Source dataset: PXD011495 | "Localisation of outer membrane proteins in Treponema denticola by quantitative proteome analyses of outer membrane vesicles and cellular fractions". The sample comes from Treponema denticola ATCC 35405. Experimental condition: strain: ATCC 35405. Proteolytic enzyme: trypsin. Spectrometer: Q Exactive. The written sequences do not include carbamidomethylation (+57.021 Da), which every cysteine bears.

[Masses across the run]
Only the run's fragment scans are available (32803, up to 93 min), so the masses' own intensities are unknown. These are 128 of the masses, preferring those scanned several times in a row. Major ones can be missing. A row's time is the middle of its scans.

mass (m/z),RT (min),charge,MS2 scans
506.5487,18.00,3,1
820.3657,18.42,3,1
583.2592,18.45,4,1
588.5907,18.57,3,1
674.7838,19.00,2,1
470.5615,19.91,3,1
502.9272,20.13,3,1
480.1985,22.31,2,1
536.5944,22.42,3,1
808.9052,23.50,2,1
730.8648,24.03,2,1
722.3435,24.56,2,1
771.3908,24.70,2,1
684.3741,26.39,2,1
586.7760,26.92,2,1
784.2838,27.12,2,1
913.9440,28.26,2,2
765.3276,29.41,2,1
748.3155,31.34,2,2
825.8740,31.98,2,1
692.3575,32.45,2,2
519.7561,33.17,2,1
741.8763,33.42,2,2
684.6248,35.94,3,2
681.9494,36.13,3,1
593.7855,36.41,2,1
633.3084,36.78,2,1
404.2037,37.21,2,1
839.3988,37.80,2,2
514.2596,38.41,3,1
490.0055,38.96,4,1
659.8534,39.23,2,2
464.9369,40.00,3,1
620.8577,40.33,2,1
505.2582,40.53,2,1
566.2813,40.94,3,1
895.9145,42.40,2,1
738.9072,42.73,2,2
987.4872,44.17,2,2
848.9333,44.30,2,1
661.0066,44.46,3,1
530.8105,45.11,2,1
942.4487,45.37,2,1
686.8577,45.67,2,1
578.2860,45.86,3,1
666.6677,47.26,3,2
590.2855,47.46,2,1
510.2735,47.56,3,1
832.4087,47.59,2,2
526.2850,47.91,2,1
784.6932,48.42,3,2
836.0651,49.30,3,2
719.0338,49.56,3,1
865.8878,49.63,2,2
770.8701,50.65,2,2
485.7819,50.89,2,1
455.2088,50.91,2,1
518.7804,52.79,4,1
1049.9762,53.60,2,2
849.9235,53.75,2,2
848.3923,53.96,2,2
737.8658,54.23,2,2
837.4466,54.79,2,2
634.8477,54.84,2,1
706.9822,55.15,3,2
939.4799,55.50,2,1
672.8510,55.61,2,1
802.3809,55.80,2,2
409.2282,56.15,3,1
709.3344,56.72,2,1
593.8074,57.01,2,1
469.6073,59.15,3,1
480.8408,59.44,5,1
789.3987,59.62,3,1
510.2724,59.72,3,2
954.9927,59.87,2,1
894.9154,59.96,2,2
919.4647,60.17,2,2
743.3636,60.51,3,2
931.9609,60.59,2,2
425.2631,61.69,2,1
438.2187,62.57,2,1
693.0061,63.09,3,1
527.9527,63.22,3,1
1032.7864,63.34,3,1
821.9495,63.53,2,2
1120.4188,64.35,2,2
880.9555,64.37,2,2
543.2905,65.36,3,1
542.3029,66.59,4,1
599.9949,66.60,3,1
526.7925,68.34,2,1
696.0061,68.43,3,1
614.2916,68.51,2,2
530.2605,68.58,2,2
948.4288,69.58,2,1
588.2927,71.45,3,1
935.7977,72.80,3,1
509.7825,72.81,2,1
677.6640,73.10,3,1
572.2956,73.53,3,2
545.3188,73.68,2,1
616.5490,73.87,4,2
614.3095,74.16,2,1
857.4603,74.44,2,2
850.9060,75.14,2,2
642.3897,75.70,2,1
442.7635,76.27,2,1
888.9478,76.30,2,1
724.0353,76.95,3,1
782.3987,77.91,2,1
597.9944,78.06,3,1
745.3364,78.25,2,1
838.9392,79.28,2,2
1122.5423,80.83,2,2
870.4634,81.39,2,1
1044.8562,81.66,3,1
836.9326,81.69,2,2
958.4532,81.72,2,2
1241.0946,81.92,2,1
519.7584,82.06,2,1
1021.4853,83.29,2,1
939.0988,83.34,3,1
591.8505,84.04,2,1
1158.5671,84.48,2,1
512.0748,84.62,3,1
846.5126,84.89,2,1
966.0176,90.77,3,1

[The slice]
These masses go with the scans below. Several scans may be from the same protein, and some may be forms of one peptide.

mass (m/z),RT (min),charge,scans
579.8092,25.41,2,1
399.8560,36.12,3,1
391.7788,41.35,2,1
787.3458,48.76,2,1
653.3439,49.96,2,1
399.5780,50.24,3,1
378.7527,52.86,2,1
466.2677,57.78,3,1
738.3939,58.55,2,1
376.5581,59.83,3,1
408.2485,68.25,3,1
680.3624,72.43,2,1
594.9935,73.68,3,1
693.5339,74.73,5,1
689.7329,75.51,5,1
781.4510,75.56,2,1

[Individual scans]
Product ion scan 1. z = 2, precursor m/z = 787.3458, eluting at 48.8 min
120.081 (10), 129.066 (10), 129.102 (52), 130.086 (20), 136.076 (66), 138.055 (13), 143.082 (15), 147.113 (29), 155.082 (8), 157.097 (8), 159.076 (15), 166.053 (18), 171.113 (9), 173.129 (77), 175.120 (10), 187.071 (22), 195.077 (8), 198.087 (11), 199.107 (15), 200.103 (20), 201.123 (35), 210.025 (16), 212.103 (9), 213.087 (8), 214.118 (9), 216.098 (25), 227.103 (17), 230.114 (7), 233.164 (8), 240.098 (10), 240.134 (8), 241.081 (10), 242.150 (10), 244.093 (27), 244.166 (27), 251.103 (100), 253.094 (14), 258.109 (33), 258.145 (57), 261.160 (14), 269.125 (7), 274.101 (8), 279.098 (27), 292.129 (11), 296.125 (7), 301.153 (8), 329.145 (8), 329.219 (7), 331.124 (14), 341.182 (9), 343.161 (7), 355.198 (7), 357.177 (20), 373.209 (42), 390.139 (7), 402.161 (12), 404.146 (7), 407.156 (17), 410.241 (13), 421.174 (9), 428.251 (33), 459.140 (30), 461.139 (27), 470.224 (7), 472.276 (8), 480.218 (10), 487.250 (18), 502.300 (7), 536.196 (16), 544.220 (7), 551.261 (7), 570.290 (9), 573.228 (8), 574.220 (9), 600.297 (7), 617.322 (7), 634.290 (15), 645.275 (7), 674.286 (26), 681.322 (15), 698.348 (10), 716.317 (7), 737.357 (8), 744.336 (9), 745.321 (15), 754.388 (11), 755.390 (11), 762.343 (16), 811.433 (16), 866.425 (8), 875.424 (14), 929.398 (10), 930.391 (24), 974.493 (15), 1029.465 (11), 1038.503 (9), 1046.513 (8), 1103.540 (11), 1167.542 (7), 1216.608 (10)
Interpretation: DYQEYIQM[Oxidation]NPEK
P(correct): 0.99
Ions assigned: y1 = 147.113, y3 = 373.209, y4 = 487.250, y5 = 634.290, y6 = 762.343, y7 = 875.424, y8 = 1038.503, y9 = 1167.542, b2 = 279.098, b3 = 407.156, b4 = 536.196, y1-H2O = 129.102, y1-NH3 = 130.086, y2-H2O = 258.145, y3-H2O = 355.198, y4-NH3 = 470.224, y5-CH4SO = 570.290, y6-CH4SO = 698.348, y6-H2O = 744.336, y6-NH3 = 745.321, y7-CH4SO = 811.433, y8-CH4SO = 974.493, y9-CH4SO = 1103.540, a2 = 251.103, internal YQE = 421.174, Y immonium = 136.076

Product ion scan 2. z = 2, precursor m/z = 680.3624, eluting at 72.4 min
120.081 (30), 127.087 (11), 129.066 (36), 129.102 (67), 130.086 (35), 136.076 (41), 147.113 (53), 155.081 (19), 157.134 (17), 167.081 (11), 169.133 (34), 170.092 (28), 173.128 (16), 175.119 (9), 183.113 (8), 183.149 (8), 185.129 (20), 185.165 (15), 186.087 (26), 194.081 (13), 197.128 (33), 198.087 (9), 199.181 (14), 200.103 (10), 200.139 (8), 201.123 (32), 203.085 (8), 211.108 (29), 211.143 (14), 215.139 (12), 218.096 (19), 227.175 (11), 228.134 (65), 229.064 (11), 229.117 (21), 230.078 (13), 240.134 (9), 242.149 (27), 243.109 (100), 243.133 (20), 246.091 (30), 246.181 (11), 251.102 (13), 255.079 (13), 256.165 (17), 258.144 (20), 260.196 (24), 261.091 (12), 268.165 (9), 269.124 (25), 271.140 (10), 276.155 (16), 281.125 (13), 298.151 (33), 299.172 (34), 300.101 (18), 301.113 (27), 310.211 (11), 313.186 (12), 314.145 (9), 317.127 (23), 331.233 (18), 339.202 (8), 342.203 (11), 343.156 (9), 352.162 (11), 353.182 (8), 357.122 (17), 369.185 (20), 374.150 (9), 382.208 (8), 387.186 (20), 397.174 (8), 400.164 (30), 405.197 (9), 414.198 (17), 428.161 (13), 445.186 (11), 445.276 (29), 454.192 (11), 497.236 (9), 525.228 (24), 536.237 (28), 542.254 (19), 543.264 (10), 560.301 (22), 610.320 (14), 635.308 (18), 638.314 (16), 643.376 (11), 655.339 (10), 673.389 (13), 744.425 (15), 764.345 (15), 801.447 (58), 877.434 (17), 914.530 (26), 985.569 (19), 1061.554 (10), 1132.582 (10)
Interpretation: VQAALLEVMEEK
P(correct): 0.99
Ions assigned: y1 = 147.113, y2 = 276.155, y3 = 405.197, y4 = 536.237, y5 = 635.308, y6 = 764.345, y7 = 877.434, y9 = 1061.554, y10 = 1132.582, b2 = 228.134, b3 = 299.172, y1-H2O = 129.102, y1-NH3 = 130.086, y2-H2O = 258.144, y3-H2O = 387.186, b2-NH3 = 211.108, b4-NH3 = 353.182, a2 = 200.139, internal AAL = 256.165, internal QAA = 271.140, internal LEV = 342.203

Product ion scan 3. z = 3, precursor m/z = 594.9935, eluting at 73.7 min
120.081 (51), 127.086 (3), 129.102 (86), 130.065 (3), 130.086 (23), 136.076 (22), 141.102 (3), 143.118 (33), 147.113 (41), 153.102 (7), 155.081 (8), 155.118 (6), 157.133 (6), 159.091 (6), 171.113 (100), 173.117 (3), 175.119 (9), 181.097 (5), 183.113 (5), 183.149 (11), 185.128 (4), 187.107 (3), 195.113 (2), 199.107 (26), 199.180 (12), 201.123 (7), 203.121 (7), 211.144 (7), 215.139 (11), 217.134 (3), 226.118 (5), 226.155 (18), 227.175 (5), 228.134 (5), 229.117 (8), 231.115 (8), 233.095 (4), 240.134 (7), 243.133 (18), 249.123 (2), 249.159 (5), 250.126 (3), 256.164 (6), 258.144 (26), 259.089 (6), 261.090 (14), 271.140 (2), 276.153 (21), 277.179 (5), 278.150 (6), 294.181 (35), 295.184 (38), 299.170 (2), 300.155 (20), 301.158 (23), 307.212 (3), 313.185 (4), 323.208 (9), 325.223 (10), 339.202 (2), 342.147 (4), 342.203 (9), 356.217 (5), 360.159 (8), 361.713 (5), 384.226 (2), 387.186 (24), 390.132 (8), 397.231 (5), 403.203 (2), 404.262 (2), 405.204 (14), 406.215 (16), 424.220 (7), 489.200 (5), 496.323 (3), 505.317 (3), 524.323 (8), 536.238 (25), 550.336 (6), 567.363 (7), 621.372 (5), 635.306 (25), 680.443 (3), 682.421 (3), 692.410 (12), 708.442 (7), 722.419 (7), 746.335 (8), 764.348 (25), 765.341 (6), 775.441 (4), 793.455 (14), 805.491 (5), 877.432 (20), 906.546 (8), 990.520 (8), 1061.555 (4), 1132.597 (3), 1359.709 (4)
Against scan 2, the neutral mass is about 423.25 Da heavier. The peaks in common include scan 2's y1, y2, y4, y5, y6, y7, y9 and y10. Shifted by that mass: scan 2's b3 to 722.419 (b7 here).
Interpretation: TPPKVQAALLEVMEEK
P(correct): 0.99
Ions assigned: y1 = 147.113, y2 = 276.153, y4 = 536.238, y5 = 635.306, y6 = 764.348, y7 = 877.432, y8 = 990.520, y9 = 1061.555, y10 = 1132.597, y12 = 1359.709, b2 = 199.107, b7 = 722.419, b7++ = 361.713, b8 = 793.455, b8++ = 397.231, b9 = 906.546, y1-H2O = 129.102, y1-NH3 = 130.086, y2-H2O = 258.144, y3-H2O = 387.186, y6-H2O = 746.335, b2-H2O = 181.097, b3-H2O = 278.150, b5-H2O = 505.317, b8-H2O = 775.441, a2 = 171.113, internal AAL = 256.164, internal QAA = 271.140, internal VQA = 299.170, internal PPK = 323.208, internal PKV = 325.223, internal EVM-H2O = 342.147, internal LEV = 342.203, internal LLE = 356.217, internal EVM = 360.159, internal QAAL = 384.226, internal MEE = 390.132, internal EVME = 489.200, internal PPKVQ = 550.336, internal PPKVQA = 621.372

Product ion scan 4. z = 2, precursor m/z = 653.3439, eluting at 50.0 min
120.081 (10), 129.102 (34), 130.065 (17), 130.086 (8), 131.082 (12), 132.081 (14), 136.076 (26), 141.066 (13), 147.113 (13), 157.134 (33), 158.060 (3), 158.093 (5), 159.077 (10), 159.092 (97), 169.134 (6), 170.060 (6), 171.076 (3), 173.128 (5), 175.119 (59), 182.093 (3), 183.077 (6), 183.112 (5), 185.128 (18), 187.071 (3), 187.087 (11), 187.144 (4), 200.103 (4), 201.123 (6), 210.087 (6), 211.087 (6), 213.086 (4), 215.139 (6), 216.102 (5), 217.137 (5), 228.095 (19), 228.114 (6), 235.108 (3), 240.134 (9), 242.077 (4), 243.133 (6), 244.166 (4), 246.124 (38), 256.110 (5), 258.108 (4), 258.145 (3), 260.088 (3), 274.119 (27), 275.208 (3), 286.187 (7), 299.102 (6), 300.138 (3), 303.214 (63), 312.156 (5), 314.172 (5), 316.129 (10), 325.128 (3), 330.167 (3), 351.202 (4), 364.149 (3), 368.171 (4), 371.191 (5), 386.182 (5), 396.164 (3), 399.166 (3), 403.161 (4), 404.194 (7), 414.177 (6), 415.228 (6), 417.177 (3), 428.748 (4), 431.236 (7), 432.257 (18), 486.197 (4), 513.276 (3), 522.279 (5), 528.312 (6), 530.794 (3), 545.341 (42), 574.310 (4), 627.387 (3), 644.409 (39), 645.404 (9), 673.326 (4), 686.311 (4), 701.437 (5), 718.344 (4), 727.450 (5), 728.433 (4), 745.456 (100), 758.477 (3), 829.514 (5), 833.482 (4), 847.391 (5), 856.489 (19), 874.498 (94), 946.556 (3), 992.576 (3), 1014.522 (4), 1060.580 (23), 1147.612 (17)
Interpretation: GTSWETVIEKR
P(correct): 0.99
Ions assigned: y1 = 175.119, y2 = 303.214, y3 = 432.257, y4 = 545.341, y5 = 644.409, y6 = 745.456, y7 = 874.498, y8 = 1060.580, y8++ = 530.794, y9 = 1147.612, y9++ = 574.310, b2 = 159.077, y1-NH3 = 158.093, y2-NH3 = 286.187, y3-NH3 = 415.228, y4-NH3 = 528.312, y5-NH3 = 627.387, y6-H2O = 727.450, y6-NH3 = 728.433, y7-H2O = 856.489, y7-H2O++ = 428.748, y8-NH3++ = 522.279, b2-H2O = 141.066, b3-H2O = 228.095, b4-H2O = 414.177, a2 = 131.082, internal TV-CO = 173.128, internal TV-H2O = 183.112, internal TV = 201.123, internal IE-CO = 215.139, internal EK-H2O = 240.134, internal IE = 243.133, internal SW-CO = 246.124, internal SW-H2O = 256.110, internal EK = 258.145, internal SW = 274.119, internal ETV-H2O = 312.156, internal WE = 316.129, internal ETV = 330.167, internal WET-H2O = 399.166, internal SWE = 403.161, internal WET = 417.177, W immonium = 159.092
Likely co-fragmented peptide: ALEYAIEQIKK [z=2] - y1 = 147.113, b2 = 185.128, y2 = 275.208, b3 = 314.172, y6 = 758.477, y7 = 829.514, y8 = 992.576

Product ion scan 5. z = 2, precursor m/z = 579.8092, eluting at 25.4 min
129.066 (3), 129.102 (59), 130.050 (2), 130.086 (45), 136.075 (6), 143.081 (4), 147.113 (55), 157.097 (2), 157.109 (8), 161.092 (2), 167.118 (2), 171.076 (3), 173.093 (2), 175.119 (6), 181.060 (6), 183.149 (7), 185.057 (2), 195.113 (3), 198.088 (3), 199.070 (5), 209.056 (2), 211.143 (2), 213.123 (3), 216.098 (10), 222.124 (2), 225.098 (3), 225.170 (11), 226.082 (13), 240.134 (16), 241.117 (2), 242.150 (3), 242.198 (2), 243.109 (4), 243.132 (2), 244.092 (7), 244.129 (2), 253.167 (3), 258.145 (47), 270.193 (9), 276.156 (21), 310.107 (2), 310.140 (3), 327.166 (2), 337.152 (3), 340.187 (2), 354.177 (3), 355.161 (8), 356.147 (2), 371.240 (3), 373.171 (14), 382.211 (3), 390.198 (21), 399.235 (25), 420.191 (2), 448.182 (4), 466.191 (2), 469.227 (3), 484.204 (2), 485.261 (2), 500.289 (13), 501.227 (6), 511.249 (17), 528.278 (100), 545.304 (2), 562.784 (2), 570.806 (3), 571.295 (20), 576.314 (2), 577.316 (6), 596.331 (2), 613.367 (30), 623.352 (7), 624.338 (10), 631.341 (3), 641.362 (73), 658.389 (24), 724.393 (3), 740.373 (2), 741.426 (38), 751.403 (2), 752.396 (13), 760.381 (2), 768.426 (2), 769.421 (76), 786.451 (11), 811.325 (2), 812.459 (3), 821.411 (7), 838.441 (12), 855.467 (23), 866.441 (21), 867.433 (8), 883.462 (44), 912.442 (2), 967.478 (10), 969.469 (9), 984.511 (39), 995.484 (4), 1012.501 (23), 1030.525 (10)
Interpretation: RIEELQNEK
P(correct): 0.99
Ions assigned: y1 = 147.113, y2 = 276.156, y3 = 390.198, y5 = 631.341, y6 = 760.381, b2 = 270.193, b3 = 399.235, b4 = 528.278, b5 = 641.362, b6 = 769.421, b7 = 883.462, b8 = 1012.501, y1-H2O = 129.102, y1-NH3 = 130.086, y2-H2O = 258.145, y3-NH3 = 373.171, y4-NH3 = 501.227, b2-NH3 = 253.167, b3-NH3 = 382.211, b4-NH3 = 511.249, b5-H2O = 623.352, b5-NH3 = 624.338, b6-H2O = 751.403, b6-NH3 = 752.396, b7-NH3 = 866.441, b8-NH3 = 995.484, a2 = 242.198, a3 = 371.240, a5 = 613.367, a6 = 741.426, a7 = 855.467, a8 = 984.511, prec-H2O++ = 570.806, prec-NH3++ = 571.295, internal NE-CO = 216.098, internal NE-H2O = 226.082, internal LQ = 242.150, internal QN = 243.109, internal IE = 243.132, internal NE = 244.092, internal IEEL = 485.261

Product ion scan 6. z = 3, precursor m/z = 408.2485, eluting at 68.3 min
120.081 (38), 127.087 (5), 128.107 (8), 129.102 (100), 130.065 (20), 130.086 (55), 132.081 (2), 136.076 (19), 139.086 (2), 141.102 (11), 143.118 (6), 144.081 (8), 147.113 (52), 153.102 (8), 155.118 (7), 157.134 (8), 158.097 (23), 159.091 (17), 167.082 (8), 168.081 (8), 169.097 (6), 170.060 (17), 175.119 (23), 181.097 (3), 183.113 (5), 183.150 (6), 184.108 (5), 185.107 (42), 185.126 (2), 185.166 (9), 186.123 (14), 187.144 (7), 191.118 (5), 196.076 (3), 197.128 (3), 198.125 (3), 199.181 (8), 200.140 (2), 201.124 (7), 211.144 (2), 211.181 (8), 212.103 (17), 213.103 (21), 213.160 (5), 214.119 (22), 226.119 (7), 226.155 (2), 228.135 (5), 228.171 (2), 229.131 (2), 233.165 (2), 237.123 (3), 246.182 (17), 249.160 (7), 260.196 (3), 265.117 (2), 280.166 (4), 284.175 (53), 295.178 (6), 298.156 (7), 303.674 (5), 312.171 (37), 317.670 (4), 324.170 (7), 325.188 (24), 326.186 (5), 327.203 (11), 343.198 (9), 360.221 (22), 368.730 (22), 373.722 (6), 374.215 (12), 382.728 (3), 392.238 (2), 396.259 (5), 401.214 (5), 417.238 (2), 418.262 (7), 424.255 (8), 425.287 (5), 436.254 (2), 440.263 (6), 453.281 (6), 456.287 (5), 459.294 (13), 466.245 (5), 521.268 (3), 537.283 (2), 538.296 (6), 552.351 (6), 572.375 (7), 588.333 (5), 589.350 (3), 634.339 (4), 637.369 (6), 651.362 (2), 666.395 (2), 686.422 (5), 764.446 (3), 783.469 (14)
Interpretation: [Delta:H(2)C(2)]-VWKPNLVNVK
P(correct): 0.80
Ions assigned: y1 = 147.113, y2 = 246.182, y3 = 360.221, y4 = 459.294, y5 = 572.375, y6 = 686.422, y7 = 783.469, y7++ = 392.238, y8++ = 456.287, b2 = 312.171, b3 = 440.263, b5 = 651.362, b5++ = 326.186, b6 = 764.446, b6++ = 382.728, y1-H2O = 129.102, y1-NH3 = 130.086, y2-H2O = 228.171, y3-NH3 = 343.198, b5-NH3 = 634.339, b5-NH3++ = 317.670, b6-H2O++ = 373.722, b6-NH3++ = 374.215, a2 = 284.175, internal PNL = 325.188, internal NLV = 327.203, internal PNLV = 424.255, internal KPNL = 453.281, internal PNLVN = 538.296, internal PNLVNV = 637.369, W immonium = 159.091

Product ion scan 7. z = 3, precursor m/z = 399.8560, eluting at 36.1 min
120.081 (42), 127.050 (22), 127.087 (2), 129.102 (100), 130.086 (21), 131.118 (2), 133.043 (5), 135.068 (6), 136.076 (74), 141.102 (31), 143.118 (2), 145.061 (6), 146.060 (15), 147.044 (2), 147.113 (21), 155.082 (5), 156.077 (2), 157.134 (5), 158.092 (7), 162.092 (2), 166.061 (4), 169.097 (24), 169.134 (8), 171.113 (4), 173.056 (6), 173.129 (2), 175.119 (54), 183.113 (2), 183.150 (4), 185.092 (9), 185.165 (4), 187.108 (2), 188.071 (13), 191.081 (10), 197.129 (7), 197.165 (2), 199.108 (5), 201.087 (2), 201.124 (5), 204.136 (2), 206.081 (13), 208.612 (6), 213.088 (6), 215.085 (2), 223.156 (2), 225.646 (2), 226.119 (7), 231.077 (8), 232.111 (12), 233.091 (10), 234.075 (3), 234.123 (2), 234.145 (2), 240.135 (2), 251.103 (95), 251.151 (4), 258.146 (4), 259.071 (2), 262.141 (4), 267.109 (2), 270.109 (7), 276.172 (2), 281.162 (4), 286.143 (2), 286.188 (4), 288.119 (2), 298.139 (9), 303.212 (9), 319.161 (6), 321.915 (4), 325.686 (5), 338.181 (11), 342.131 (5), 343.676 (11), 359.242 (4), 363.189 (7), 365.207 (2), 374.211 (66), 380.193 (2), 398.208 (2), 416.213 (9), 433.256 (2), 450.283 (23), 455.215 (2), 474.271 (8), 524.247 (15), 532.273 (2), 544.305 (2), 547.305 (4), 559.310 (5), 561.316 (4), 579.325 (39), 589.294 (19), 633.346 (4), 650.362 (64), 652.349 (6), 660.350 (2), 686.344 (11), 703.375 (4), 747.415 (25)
Interpretation: DYGDPAEFKR
P(correct): 0.99
Ions assigned: y1 = 175.119, y2 = 303.212, y3 = 450.283, y3++ = 225.646, y4 = 579.325, y5 = 650.362, y5++ = 325.686, y6 = 747.415, y6++ = 374.211, y1-NH3 = 158.092, y2-NH3 = 286.188, y3-NH3 = 433.256, y4-H2O = 561.316, y4-H2O++ = 281.162, y6-H2O++ = 365.207, a2 = 251.103, internal PA-CO = 141.102, internal GD-CO = 145.061, internal PA = 169.097, internal GD = 173.056, internal DP-CO = 185.092, internal AE = 201.087, internal DP = 213.088, internal GDP = 270.109, internal FK = 276.172, internal PAE = 298.139, F immonium = 120.081, Y immonium = 136.076

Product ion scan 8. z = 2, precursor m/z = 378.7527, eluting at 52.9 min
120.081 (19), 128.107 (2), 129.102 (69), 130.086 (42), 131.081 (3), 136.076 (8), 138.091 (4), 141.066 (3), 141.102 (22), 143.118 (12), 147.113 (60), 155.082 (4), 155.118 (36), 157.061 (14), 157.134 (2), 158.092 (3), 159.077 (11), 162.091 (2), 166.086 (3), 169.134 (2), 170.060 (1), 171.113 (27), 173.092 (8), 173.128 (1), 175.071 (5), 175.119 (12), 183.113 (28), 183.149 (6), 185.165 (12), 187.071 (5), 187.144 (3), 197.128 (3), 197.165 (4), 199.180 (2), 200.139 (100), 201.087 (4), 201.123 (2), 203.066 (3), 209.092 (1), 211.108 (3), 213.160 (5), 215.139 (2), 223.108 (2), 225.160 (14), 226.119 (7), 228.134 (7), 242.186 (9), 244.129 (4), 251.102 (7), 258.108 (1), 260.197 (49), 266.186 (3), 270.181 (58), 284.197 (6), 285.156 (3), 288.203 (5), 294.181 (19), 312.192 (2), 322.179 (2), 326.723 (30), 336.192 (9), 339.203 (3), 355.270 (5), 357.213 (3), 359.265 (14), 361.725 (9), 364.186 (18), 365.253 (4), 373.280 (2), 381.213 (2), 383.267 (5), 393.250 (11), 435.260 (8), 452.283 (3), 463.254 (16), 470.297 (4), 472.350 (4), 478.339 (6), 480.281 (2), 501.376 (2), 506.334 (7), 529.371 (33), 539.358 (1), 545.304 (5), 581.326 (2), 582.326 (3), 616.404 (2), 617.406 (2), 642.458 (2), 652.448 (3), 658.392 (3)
Interpretation: NIGLVIK
P(correct): 0.99
Ions assigned: y1 = 147.113, y2 = 260.197, y3 = 359.265, y4 = 472.350, y5 = 529.371, y6 = 642.458, b2 = 228.134, b3 = 285.156, y1-H2O = 129.102, y1-NH3 = 130.086, y2-H2O = 242.186, b2-NH3 = 211.108, b4-NH3 = 381.213, b5-NH3 = 480.281, a2 = 200.139, internal GLV = 270.181, internal IGL = 284.197, internal IGLV = 383.267

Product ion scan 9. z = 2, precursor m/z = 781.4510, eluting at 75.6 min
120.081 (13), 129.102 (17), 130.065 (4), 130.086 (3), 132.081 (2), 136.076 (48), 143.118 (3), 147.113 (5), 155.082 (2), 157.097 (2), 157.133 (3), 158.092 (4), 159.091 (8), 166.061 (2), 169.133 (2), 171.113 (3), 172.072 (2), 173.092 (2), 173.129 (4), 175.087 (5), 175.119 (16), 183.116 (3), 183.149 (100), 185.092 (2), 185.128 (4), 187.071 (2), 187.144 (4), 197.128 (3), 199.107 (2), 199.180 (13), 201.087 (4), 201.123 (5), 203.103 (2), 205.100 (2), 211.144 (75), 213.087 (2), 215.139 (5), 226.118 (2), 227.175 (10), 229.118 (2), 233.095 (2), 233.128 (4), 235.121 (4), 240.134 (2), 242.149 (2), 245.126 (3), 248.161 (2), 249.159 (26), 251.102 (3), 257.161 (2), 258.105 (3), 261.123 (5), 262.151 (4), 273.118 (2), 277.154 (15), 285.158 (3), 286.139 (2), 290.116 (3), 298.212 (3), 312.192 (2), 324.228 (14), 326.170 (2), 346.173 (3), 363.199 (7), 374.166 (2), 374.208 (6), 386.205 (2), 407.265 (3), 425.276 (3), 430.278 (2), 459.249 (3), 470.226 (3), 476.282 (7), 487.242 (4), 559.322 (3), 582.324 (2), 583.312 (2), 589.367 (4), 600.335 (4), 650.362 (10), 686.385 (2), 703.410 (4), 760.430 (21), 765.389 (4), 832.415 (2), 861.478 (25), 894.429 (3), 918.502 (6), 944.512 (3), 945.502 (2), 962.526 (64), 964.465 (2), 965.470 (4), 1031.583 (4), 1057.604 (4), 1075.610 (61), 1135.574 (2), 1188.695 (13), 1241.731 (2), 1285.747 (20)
Interpretation: LYPIITTGNIITSR
P(correct): 0.99
Ions assigned: y1 = 175.119, y2 = 262.151, y3 = 363.199, y4 = 476.282, y5 = 589.367, y6 = 703.410, y7 = 760.430, y8 = 861.478, y9 = 962.526, y10 = 1075.610, y11 = 1188.695, y12 = 1285.747, b2 = 277.154, b3 = 374.208, y1-NH3 = 158.092, y2-NH3 = 245.126, y3-NH3 = 346.173, y6-NH3 = 686.385, y9-H2O = 944.512, y9-NH3 = 945.502, y10-H2O = 1057.604, a2 = 249.159, internal GN = 172.072, internal PI-CO = 183.149, internal TT-H2O = 185.092, internal IT-CO = 187.144, internal IT-H2O = 197.128, internal II-CO = 199.180, internal TT = 203.103, internal PI = 211.144, internal IT = 215.139, internal II = 227.175, internal YP-CO = 233.128, internal YP = 261.123, internal TGN = 273.118, internal GNI = 285.158, internal PII = 324.228, internal TTGN = 374.166, internal TGNI = 386.205, internal PIIT = 425.276, Y immonium = 136.076

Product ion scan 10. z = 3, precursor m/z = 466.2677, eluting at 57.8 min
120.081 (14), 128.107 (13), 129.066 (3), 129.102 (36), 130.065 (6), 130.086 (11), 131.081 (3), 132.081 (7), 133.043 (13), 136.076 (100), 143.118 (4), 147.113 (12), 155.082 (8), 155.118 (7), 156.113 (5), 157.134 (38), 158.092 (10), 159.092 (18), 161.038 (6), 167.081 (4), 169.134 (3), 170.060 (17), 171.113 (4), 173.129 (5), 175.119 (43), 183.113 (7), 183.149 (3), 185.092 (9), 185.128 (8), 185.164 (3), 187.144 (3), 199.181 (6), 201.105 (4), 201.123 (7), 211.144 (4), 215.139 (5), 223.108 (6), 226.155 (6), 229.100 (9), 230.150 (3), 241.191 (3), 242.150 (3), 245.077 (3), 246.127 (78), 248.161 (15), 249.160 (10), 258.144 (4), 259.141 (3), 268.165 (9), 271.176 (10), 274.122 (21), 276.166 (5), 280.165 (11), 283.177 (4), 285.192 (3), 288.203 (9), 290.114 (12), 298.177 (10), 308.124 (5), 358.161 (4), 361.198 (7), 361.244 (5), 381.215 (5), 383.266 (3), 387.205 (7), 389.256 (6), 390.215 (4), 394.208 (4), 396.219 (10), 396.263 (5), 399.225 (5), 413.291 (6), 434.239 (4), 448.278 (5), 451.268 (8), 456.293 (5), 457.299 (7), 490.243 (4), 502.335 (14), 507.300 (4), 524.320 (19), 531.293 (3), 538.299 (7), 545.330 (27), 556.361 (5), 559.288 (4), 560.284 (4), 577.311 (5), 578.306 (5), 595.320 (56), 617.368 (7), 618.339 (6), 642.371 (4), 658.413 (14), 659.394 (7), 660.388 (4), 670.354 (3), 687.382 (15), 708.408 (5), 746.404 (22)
Interpretation: KPGLQYIGSYIR as its M+2 isotope
P(correct): 0.99
Ions assigned: y1 = 175.119, y2 = 288.203, y3 = 451.268, y4 = 538.299, y5 = 595.320, y6 = 708.408, b2 = 226.155, b3 = 283.177, b4 = 396.263, b5 = 524.320, b6 = 687.382, y1-NH3 = 158.092, y2-NH3 = 271.176, y3-NH3 = 434.239, y5-H2O = 577.311, b6-NH3 = 670.354, internal IGS = 258.144, internal PGL = 268.165, internal GSY-H2O = 290.114, internal GSY = 308.124, internal PGLQY = 559.288, Y immonium = 136.076

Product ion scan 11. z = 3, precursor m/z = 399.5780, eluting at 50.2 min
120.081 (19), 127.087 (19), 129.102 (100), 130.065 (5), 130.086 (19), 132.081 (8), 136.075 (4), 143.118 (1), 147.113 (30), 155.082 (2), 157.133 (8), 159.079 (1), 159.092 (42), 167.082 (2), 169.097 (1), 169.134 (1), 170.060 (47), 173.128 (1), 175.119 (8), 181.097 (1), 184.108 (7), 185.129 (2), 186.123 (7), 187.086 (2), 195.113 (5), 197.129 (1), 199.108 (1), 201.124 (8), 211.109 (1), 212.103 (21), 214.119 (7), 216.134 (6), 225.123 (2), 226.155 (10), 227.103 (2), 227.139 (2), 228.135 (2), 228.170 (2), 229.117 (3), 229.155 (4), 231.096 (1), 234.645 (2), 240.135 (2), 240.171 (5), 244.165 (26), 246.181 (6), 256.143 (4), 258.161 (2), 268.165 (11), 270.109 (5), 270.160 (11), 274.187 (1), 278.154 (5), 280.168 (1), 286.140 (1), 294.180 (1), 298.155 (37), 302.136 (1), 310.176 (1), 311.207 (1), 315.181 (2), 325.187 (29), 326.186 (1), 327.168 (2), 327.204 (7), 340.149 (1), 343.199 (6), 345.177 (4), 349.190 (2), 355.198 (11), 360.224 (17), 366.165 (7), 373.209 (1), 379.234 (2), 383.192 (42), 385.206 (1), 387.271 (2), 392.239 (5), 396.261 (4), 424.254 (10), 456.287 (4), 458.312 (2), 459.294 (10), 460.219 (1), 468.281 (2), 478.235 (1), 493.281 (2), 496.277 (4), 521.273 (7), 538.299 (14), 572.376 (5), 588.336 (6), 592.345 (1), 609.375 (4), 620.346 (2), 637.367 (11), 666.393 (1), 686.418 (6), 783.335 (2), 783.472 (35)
Interpretation: VWKPNLVNVK
P(correct): 0.99
Ions assigned: y1 = 147.113, y2 = 246.181, y3 = 360.224, y4 = 459.294, y5 = 572.376, y6 = 686.418, y7 = 783.472, y7++ = 392.239, y8++ = 456.287, y1-H2O = 129.102, y1-NH3 = 130.086, y2-H2O = 228.170, y2-NH3 = 229.155, y3-NH3 = 343.199, a2 = 258.161, internal PNL = 325.187, internal NLV = 327.204, internal PNLV = 424.254, internal PNLVN = 538.299, internal PNLVNV = 637.367, W immonium = 159.092

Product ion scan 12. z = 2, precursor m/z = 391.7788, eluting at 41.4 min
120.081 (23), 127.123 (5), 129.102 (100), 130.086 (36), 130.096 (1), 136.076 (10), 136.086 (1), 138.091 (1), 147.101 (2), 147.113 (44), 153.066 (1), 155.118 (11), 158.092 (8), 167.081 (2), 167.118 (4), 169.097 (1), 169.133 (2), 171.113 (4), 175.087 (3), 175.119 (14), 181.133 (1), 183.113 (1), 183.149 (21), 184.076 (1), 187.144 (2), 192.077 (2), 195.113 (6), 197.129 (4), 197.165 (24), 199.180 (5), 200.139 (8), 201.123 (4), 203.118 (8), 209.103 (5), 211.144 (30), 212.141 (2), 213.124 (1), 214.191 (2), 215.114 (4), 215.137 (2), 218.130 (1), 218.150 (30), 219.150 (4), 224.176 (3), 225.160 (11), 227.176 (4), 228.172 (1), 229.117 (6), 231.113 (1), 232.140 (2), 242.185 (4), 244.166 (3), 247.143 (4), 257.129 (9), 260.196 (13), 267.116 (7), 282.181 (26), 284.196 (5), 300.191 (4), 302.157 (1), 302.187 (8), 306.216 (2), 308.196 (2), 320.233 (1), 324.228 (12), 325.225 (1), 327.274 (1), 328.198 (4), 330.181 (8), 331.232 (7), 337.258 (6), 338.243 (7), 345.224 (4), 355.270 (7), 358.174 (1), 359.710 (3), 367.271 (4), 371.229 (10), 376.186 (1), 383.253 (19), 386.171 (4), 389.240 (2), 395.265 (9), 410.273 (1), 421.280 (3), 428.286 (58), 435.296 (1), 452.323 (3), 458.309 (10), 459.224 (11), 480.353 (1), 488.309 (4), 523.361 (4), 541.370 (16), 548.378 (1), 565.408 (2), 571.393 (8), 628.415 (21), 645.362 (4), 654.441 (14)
Interpretation: KLPALLK
P(correct): 0.60
Other possibilities: KLLPLAK (confidence 0.20)
More than one peptide fits the precursor and some of the fragments.
Ions assigned (best match): y1 = 147.113, y2 = 260.196, y5 = 541.370, b2 = 242.185, b4 = 410.273, b5 = 523.361, y1-H2O = 129.102, y1-NH3 = 130.086, y3-H2O = 355.270, b2-H2O = 224.176, b2-NH3 = 225.160, b4-NH3++ = 197.129, a2 = 214.191

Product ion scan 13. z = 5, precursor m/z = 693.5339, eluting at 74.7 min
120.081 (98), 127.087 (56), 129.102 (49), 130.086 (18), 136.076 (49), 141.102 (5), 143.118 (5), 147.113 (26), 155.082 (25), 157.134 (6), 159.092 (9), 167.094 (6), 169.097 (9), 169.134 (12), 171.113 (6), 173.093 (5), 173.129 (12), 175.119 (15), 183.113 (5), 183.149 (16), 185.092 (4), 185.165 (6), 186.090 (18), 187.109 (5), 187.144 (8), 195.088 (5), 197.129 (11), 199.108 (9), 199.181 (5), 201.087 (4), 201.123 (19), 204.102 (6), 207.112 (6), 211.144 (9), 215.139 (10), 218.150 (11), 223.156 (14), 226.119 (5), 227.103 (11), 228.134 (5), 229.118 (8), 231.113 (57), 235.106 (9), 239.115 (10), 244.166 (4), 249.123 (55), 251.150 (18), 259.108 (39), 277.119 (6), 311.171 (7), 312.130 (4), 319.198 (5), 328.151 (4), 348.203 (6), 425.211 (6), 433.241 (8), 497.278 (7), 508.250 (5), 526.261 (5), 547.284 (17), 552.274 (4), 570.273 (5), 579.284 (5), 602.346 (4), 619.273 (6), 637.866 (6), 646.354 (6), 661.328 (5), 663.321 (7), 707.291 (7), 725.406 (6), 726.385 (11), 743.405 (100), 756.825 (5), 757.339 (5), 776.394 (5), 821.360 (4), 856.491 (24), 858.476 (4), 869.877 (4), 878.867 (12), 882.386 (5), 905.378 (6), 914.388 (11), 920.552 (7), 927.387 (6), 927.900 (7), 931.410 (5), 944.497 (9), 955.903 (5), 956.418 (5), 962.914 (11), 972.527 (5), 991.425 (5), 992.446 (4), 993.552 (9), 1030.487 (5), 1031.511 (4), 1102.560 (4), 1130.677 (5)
Interpretation: EFGPPETHTLM[Oxidation]FGHMDVEDAPLHLPVNNTAK as its M+3 isotope
P(correct): 0.50
Other possibilities: EFGPPETHTLMFGHM[Oxidation]DVEDAPLHLPVNNTAK as its M+3 isotope (confidence 0.35)
Localization is not certain.
Ions assigned (best match): y1 = 147.113, y2 = 218.150, y3 = 319.198, y4 = 433.241, y5 = 547.284, y6 = 646.354, y7 = 743.405, y8 = 856.491, y9 = 993.552, y9++ = 497.278, y11++ = 602.346, y12++ = 637.866, b2 = 277.119, y1-H2O = 129.102, y1-NH3 = 130.086, y2-NH3 = 201.123, y7-NH3 = 726.385, b2-H2O = 259.108, a2 = 249.123, internal PVN = 311.171, internal PET = 328.151, internal PLH = 348.203, internal PVNNT = 526.261, F immonium = 120.081

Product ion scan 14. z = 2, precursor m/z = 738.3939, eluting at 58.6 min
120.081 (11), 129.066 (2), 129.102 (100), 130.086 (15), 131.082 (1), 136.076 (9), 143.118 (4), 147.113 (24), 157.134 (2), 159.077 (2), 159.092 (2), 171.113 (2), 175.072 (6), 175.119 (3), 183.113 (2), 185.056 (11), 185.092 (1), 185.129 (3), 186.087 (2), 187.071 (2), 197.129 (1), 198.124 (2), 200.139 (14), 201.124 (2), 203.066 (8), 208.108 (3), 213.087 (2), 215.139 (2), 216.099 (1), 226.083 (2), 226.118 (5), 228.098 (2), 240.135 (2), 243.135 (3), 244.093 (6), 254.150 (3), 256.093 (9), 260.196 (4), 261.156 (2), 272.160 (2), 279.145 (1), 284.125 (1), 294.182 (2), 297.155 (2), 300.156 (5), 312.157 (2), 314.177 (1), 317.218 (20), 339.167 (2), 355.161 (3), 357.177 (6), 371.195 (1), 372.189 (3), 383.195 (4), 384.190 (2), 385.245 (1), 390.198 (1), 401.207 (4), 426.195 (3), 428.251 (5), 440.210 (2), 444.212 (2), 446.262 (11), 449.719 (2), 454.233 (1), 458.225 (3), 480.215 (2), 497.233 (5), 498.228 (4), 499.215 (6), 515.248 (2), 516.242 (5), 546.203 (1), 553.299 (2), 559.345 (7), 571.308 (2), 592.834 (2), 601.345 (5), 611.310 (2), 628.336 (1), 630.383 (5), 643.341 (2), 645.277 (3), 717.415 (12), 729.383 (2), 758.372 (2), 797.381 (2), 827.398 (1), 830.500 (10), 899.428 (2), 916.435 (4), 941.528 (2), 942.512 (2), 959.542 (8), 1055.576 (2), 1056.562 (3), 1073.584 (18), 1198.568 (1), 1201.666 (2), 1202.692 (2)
Interpretation: DSAKNELSALEGIK as its M+1 isotope
P(correct): 0.99
Ions assigned: y1 = 147.113, y2 = 260.196, y3 = 317.218, y4 = 446.262, y5 = 559.345, y6 = 630.383, y7 = 717.415, y8 = 830.500, y9 = 959.542, y10 = 1073.584, y11++ = 601.345, b2 = 203.066, b5 = 516.242, b7 = 758.372, b9 = 916.435, y1-H2O = 129.102, y1-NH3 = 130.086, y4-H2O = 428.251, y9-H2O = 941.528, y9-NH3 = 942.512, y10-H2O = 1055.576, y10-NH3 = 1056.562, y11-NH3++ = 592.834, b2-H2O = 185.056, b3-H2O = 256.093, b4-H2O = 384.190, b5-H2O = 498.228, b5-NH3 = 499.215, b9-H2O++ = 449.719, b12-NH3 = 1198.568, a2 = 175.072, prec-NH3++ = 729.383, internal SA-CO = 131.082, internal GI-CO = 143.118, internal AL-CO = 157.134, internal SA = 159.077, internal GI = 171.113, internal LS-H2O = 183.113, internal AL = 185.129, internal EG = 187.071, internal AK = 200.139, internal LS = 201.124, internal EL-CO = 215.139, internal NE-CO = 216.099, internal NE-H2O = 226.083, internal EL = 243.135, internal NE = 244.093, internal LSA-H2O = 254.150, internal LSA = 272.160, internal LEG = 300.156, internal NEL-H2O = 339.167, internal NEL = 357.177, internal ALEG = 371.195, internal KNE = 372.189, internal LSAL = 385.245, internal NELS = 444.212

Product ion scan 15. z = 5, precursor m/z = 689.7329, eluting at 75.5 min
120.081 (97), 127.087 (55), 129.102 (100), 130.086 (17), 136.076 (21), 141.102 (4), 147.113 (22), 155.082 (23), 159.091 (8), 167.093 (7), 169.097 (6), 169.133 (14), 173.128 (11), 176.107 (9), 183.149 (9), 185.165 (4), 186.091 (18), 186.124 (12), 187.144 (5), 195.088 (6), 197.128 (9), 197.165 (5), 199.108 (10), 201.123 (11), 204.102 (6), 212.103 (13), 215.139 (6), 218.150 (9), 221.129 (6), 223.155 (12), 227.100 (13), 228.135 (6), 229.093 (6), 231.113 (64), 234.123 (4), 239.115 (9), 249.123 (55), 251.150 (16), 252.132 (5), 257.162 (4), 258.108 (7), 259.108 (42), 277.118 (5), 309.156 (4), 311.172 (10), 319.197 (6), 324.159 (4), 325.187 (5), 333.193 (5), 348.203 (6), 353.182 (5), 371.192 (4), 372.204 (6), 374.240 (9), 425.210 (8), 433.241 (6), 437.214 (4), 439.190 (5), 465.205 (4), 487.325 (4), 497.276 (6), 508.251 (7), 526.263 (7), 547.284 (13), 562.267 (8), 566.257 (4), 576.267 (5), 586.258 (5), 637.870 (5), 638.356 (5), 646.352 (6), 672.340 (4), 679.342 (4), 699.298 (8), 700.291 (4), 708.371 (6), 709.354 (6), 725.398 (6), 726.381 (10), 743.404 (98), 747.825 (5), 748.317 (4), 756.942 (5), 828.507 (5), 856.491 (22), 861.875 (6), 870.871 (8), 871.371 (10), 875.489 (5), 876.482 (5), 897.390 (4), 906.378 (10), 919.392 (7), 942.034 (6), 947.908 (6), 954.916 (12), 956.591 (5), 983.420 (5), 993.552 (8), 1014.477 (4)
Interpretation: EFGPPETHTLMFGHMDVEDAPLHLPVNNTAK
P(correct): 0.90
Ions assigned: y1 = 147.113, y2 = 218.150, y3 = 319.197, y4 = 433.241, y5 = 547.284, y6 = 646.352, y7 = 743.404, y7++ = 372.204, y8 = 856.491, y9 = 993.552, y9++ = 497.276, y12++ = 637.870, b2 = 277.118, y1-H2O = 129.102, y1-NH3 = 130.086, y2-NH3 = 201.123, y7-H2O = 725.398, y7-NH3 = 726.381, b2-H2O = 259.108, b17-H2O++ = 954.916, a2 = 249.123, internal GPP = 252.132, internal PVN = 311.172, internal PLH = 348.203, internal PVNNT = 526.263, internal PETHT = 566.257, internal PETHTL = 679.342, F immonium = 120.081

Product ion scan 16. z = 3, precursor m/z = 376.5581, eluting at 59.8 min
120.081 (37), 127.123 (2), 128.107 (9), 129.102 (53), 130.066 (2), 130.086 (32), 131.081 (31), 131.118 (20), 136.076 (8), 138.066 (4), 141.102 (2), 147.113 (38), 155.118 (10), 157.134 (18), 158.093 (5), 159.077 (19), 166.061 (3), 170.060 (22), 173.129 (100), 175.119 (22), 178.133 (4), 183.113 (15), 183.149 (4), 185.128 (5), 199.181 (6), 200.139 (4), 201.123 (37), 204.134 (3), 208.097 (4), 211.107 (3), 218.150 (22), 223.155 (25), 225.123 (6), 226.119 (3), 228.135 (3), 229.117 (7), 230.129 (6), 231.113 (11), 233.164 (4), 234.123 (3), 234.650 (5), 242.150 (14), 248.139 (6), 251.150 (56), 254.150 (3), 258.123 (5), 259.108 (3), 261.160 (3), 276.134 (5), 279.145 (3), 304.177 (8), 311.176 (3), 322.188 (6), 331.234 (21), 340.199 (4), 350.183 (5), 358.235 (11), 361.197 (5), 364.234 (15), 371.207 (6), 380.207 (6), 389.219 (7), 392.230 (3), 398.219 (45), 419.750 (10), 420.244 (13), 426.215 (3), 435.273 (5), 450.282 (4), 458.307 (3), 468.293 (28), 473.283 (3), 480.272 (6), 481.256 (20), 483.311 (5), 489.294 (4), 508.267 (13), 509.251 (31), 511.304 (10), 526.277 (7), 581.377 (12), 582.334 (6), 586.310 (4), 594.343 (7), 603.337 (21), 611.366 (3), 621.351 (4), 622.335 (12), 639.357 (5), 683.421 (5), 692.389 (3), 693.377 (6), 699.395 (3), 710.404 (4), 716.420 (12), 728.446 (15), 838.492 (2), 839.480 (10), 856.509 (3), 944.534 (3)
Interpretation: ASLQFLHLAK
P(correct): 0.99
Ions assigned: y1 = 147.113, y2 = 218.150, y3 = 331.234, y4 = 468.293, y4++ = 234.650, y5 = 581.377, y6 = 728.446, y7 = 856.509, b2 = 159.077, y1-H2O = 129.102, y1-NH3 = 130.086, y2-H2O = 200.139, y2-NH3 = 201.123, y4-H2O = 450.282, y7-NH3 = 839.480, y7-NH3++ = 420.244, b3-H2O = 254.150, a2 = 131.081, internal HLA = 322.188, internal LHL = 364.234, internal LQF = 389.219, internal FLH = 398.219, internal LHLA = 435.273, internal FLHL = 511.304, internal QFLH = 526.277, F immonium = 120.081
Likely co-fragmented peptide: ALDLINKWR [z=3] - y1 = 175.119, b2 = 185.128, y2 = 361.197, y3 = 489.294, y4 = 603.337, y5 = 716.420, y7 = 944.534

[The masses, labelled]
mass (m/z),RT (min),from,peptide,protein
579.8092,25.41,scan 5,RIEELQNEK,Lipoprotein (Q73PP4)
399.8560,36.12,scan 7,DYGDPAEFKR,AAA+ ATPase domain-containing protein (Q73Q62)
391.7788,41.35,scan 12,KLPALLK (uncertain),-
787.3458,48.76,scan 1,DYQEYIQM[Oxidation]NPEK,Lipoprotein (Q73PP4)
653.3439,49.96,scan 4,GTSWETVIEKR,Lipoprotein (Q73PP4)
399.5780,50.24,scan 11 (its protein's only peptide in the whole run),VWKPNLVNVK,rpmB (rests on one peptide)
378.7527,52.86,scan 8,NIGLVIK,AAA+ ATPase domain-containing protein (Q73Q62)
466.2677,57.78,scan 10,KPGLQYIGSYIR as its M+2 isotope,Lipoprotein (Q73PP4)
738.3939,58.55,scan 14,DSAKNELSALEGIK as its M+1 isotope,Lipoprotein (Q73PP4)
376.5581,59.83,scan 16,ASLQFLHLAK,AAA+ ATPase domain-containing protein (Q73Q62)
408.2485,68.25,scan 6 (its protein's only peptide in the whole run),[Delta:H(2)C(2)]-VWKPNLVNVK (uncertain),"rpmB, if the peptide is right (rests on one peptide)"
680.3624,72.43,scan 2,VQAALLEVMEEK,AAA+ ATPase domain-containing protein (Q73Q62)
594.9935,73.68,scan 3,TPPKVQAALLEVMEEK,AAA+ ATPase domain-containing protein (Q73Q62)
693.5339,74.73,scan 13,EFGPPETHTLM[Oxidation]FGHMDVEDAPLHLPVNNTAK as its M+3 isotope (site uncertain),Lipoprotein (Q73PP4)
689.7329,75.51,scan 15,EFGPPETHTLMFGHMDVEDAPLHLPVNNTAK,Lipoprotein (Q73PP4)
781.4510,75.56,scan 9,LYPIITTGNIITSR,AAA+ ATPase domain-containing protein (Q73Q62)

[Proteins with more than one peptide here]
- Scans 1, 4, 5, 10, 13, 14 and 15: 6 peptides of Lipoprotein (TDE_0753, Q73PP4). These scans cover residues 41-83, 151-162, 174-187 and 192-210 of its 212 residues.
- Scans 2, 3, 7, 8, 9 and 16: 6 peptides of AAA+ ATPase domain-containing protein (TDE_0582, Q73Q62). These scans cover residues 13-19, 62-71, 116-131, 201-214 and 251-260 of its 322 residues.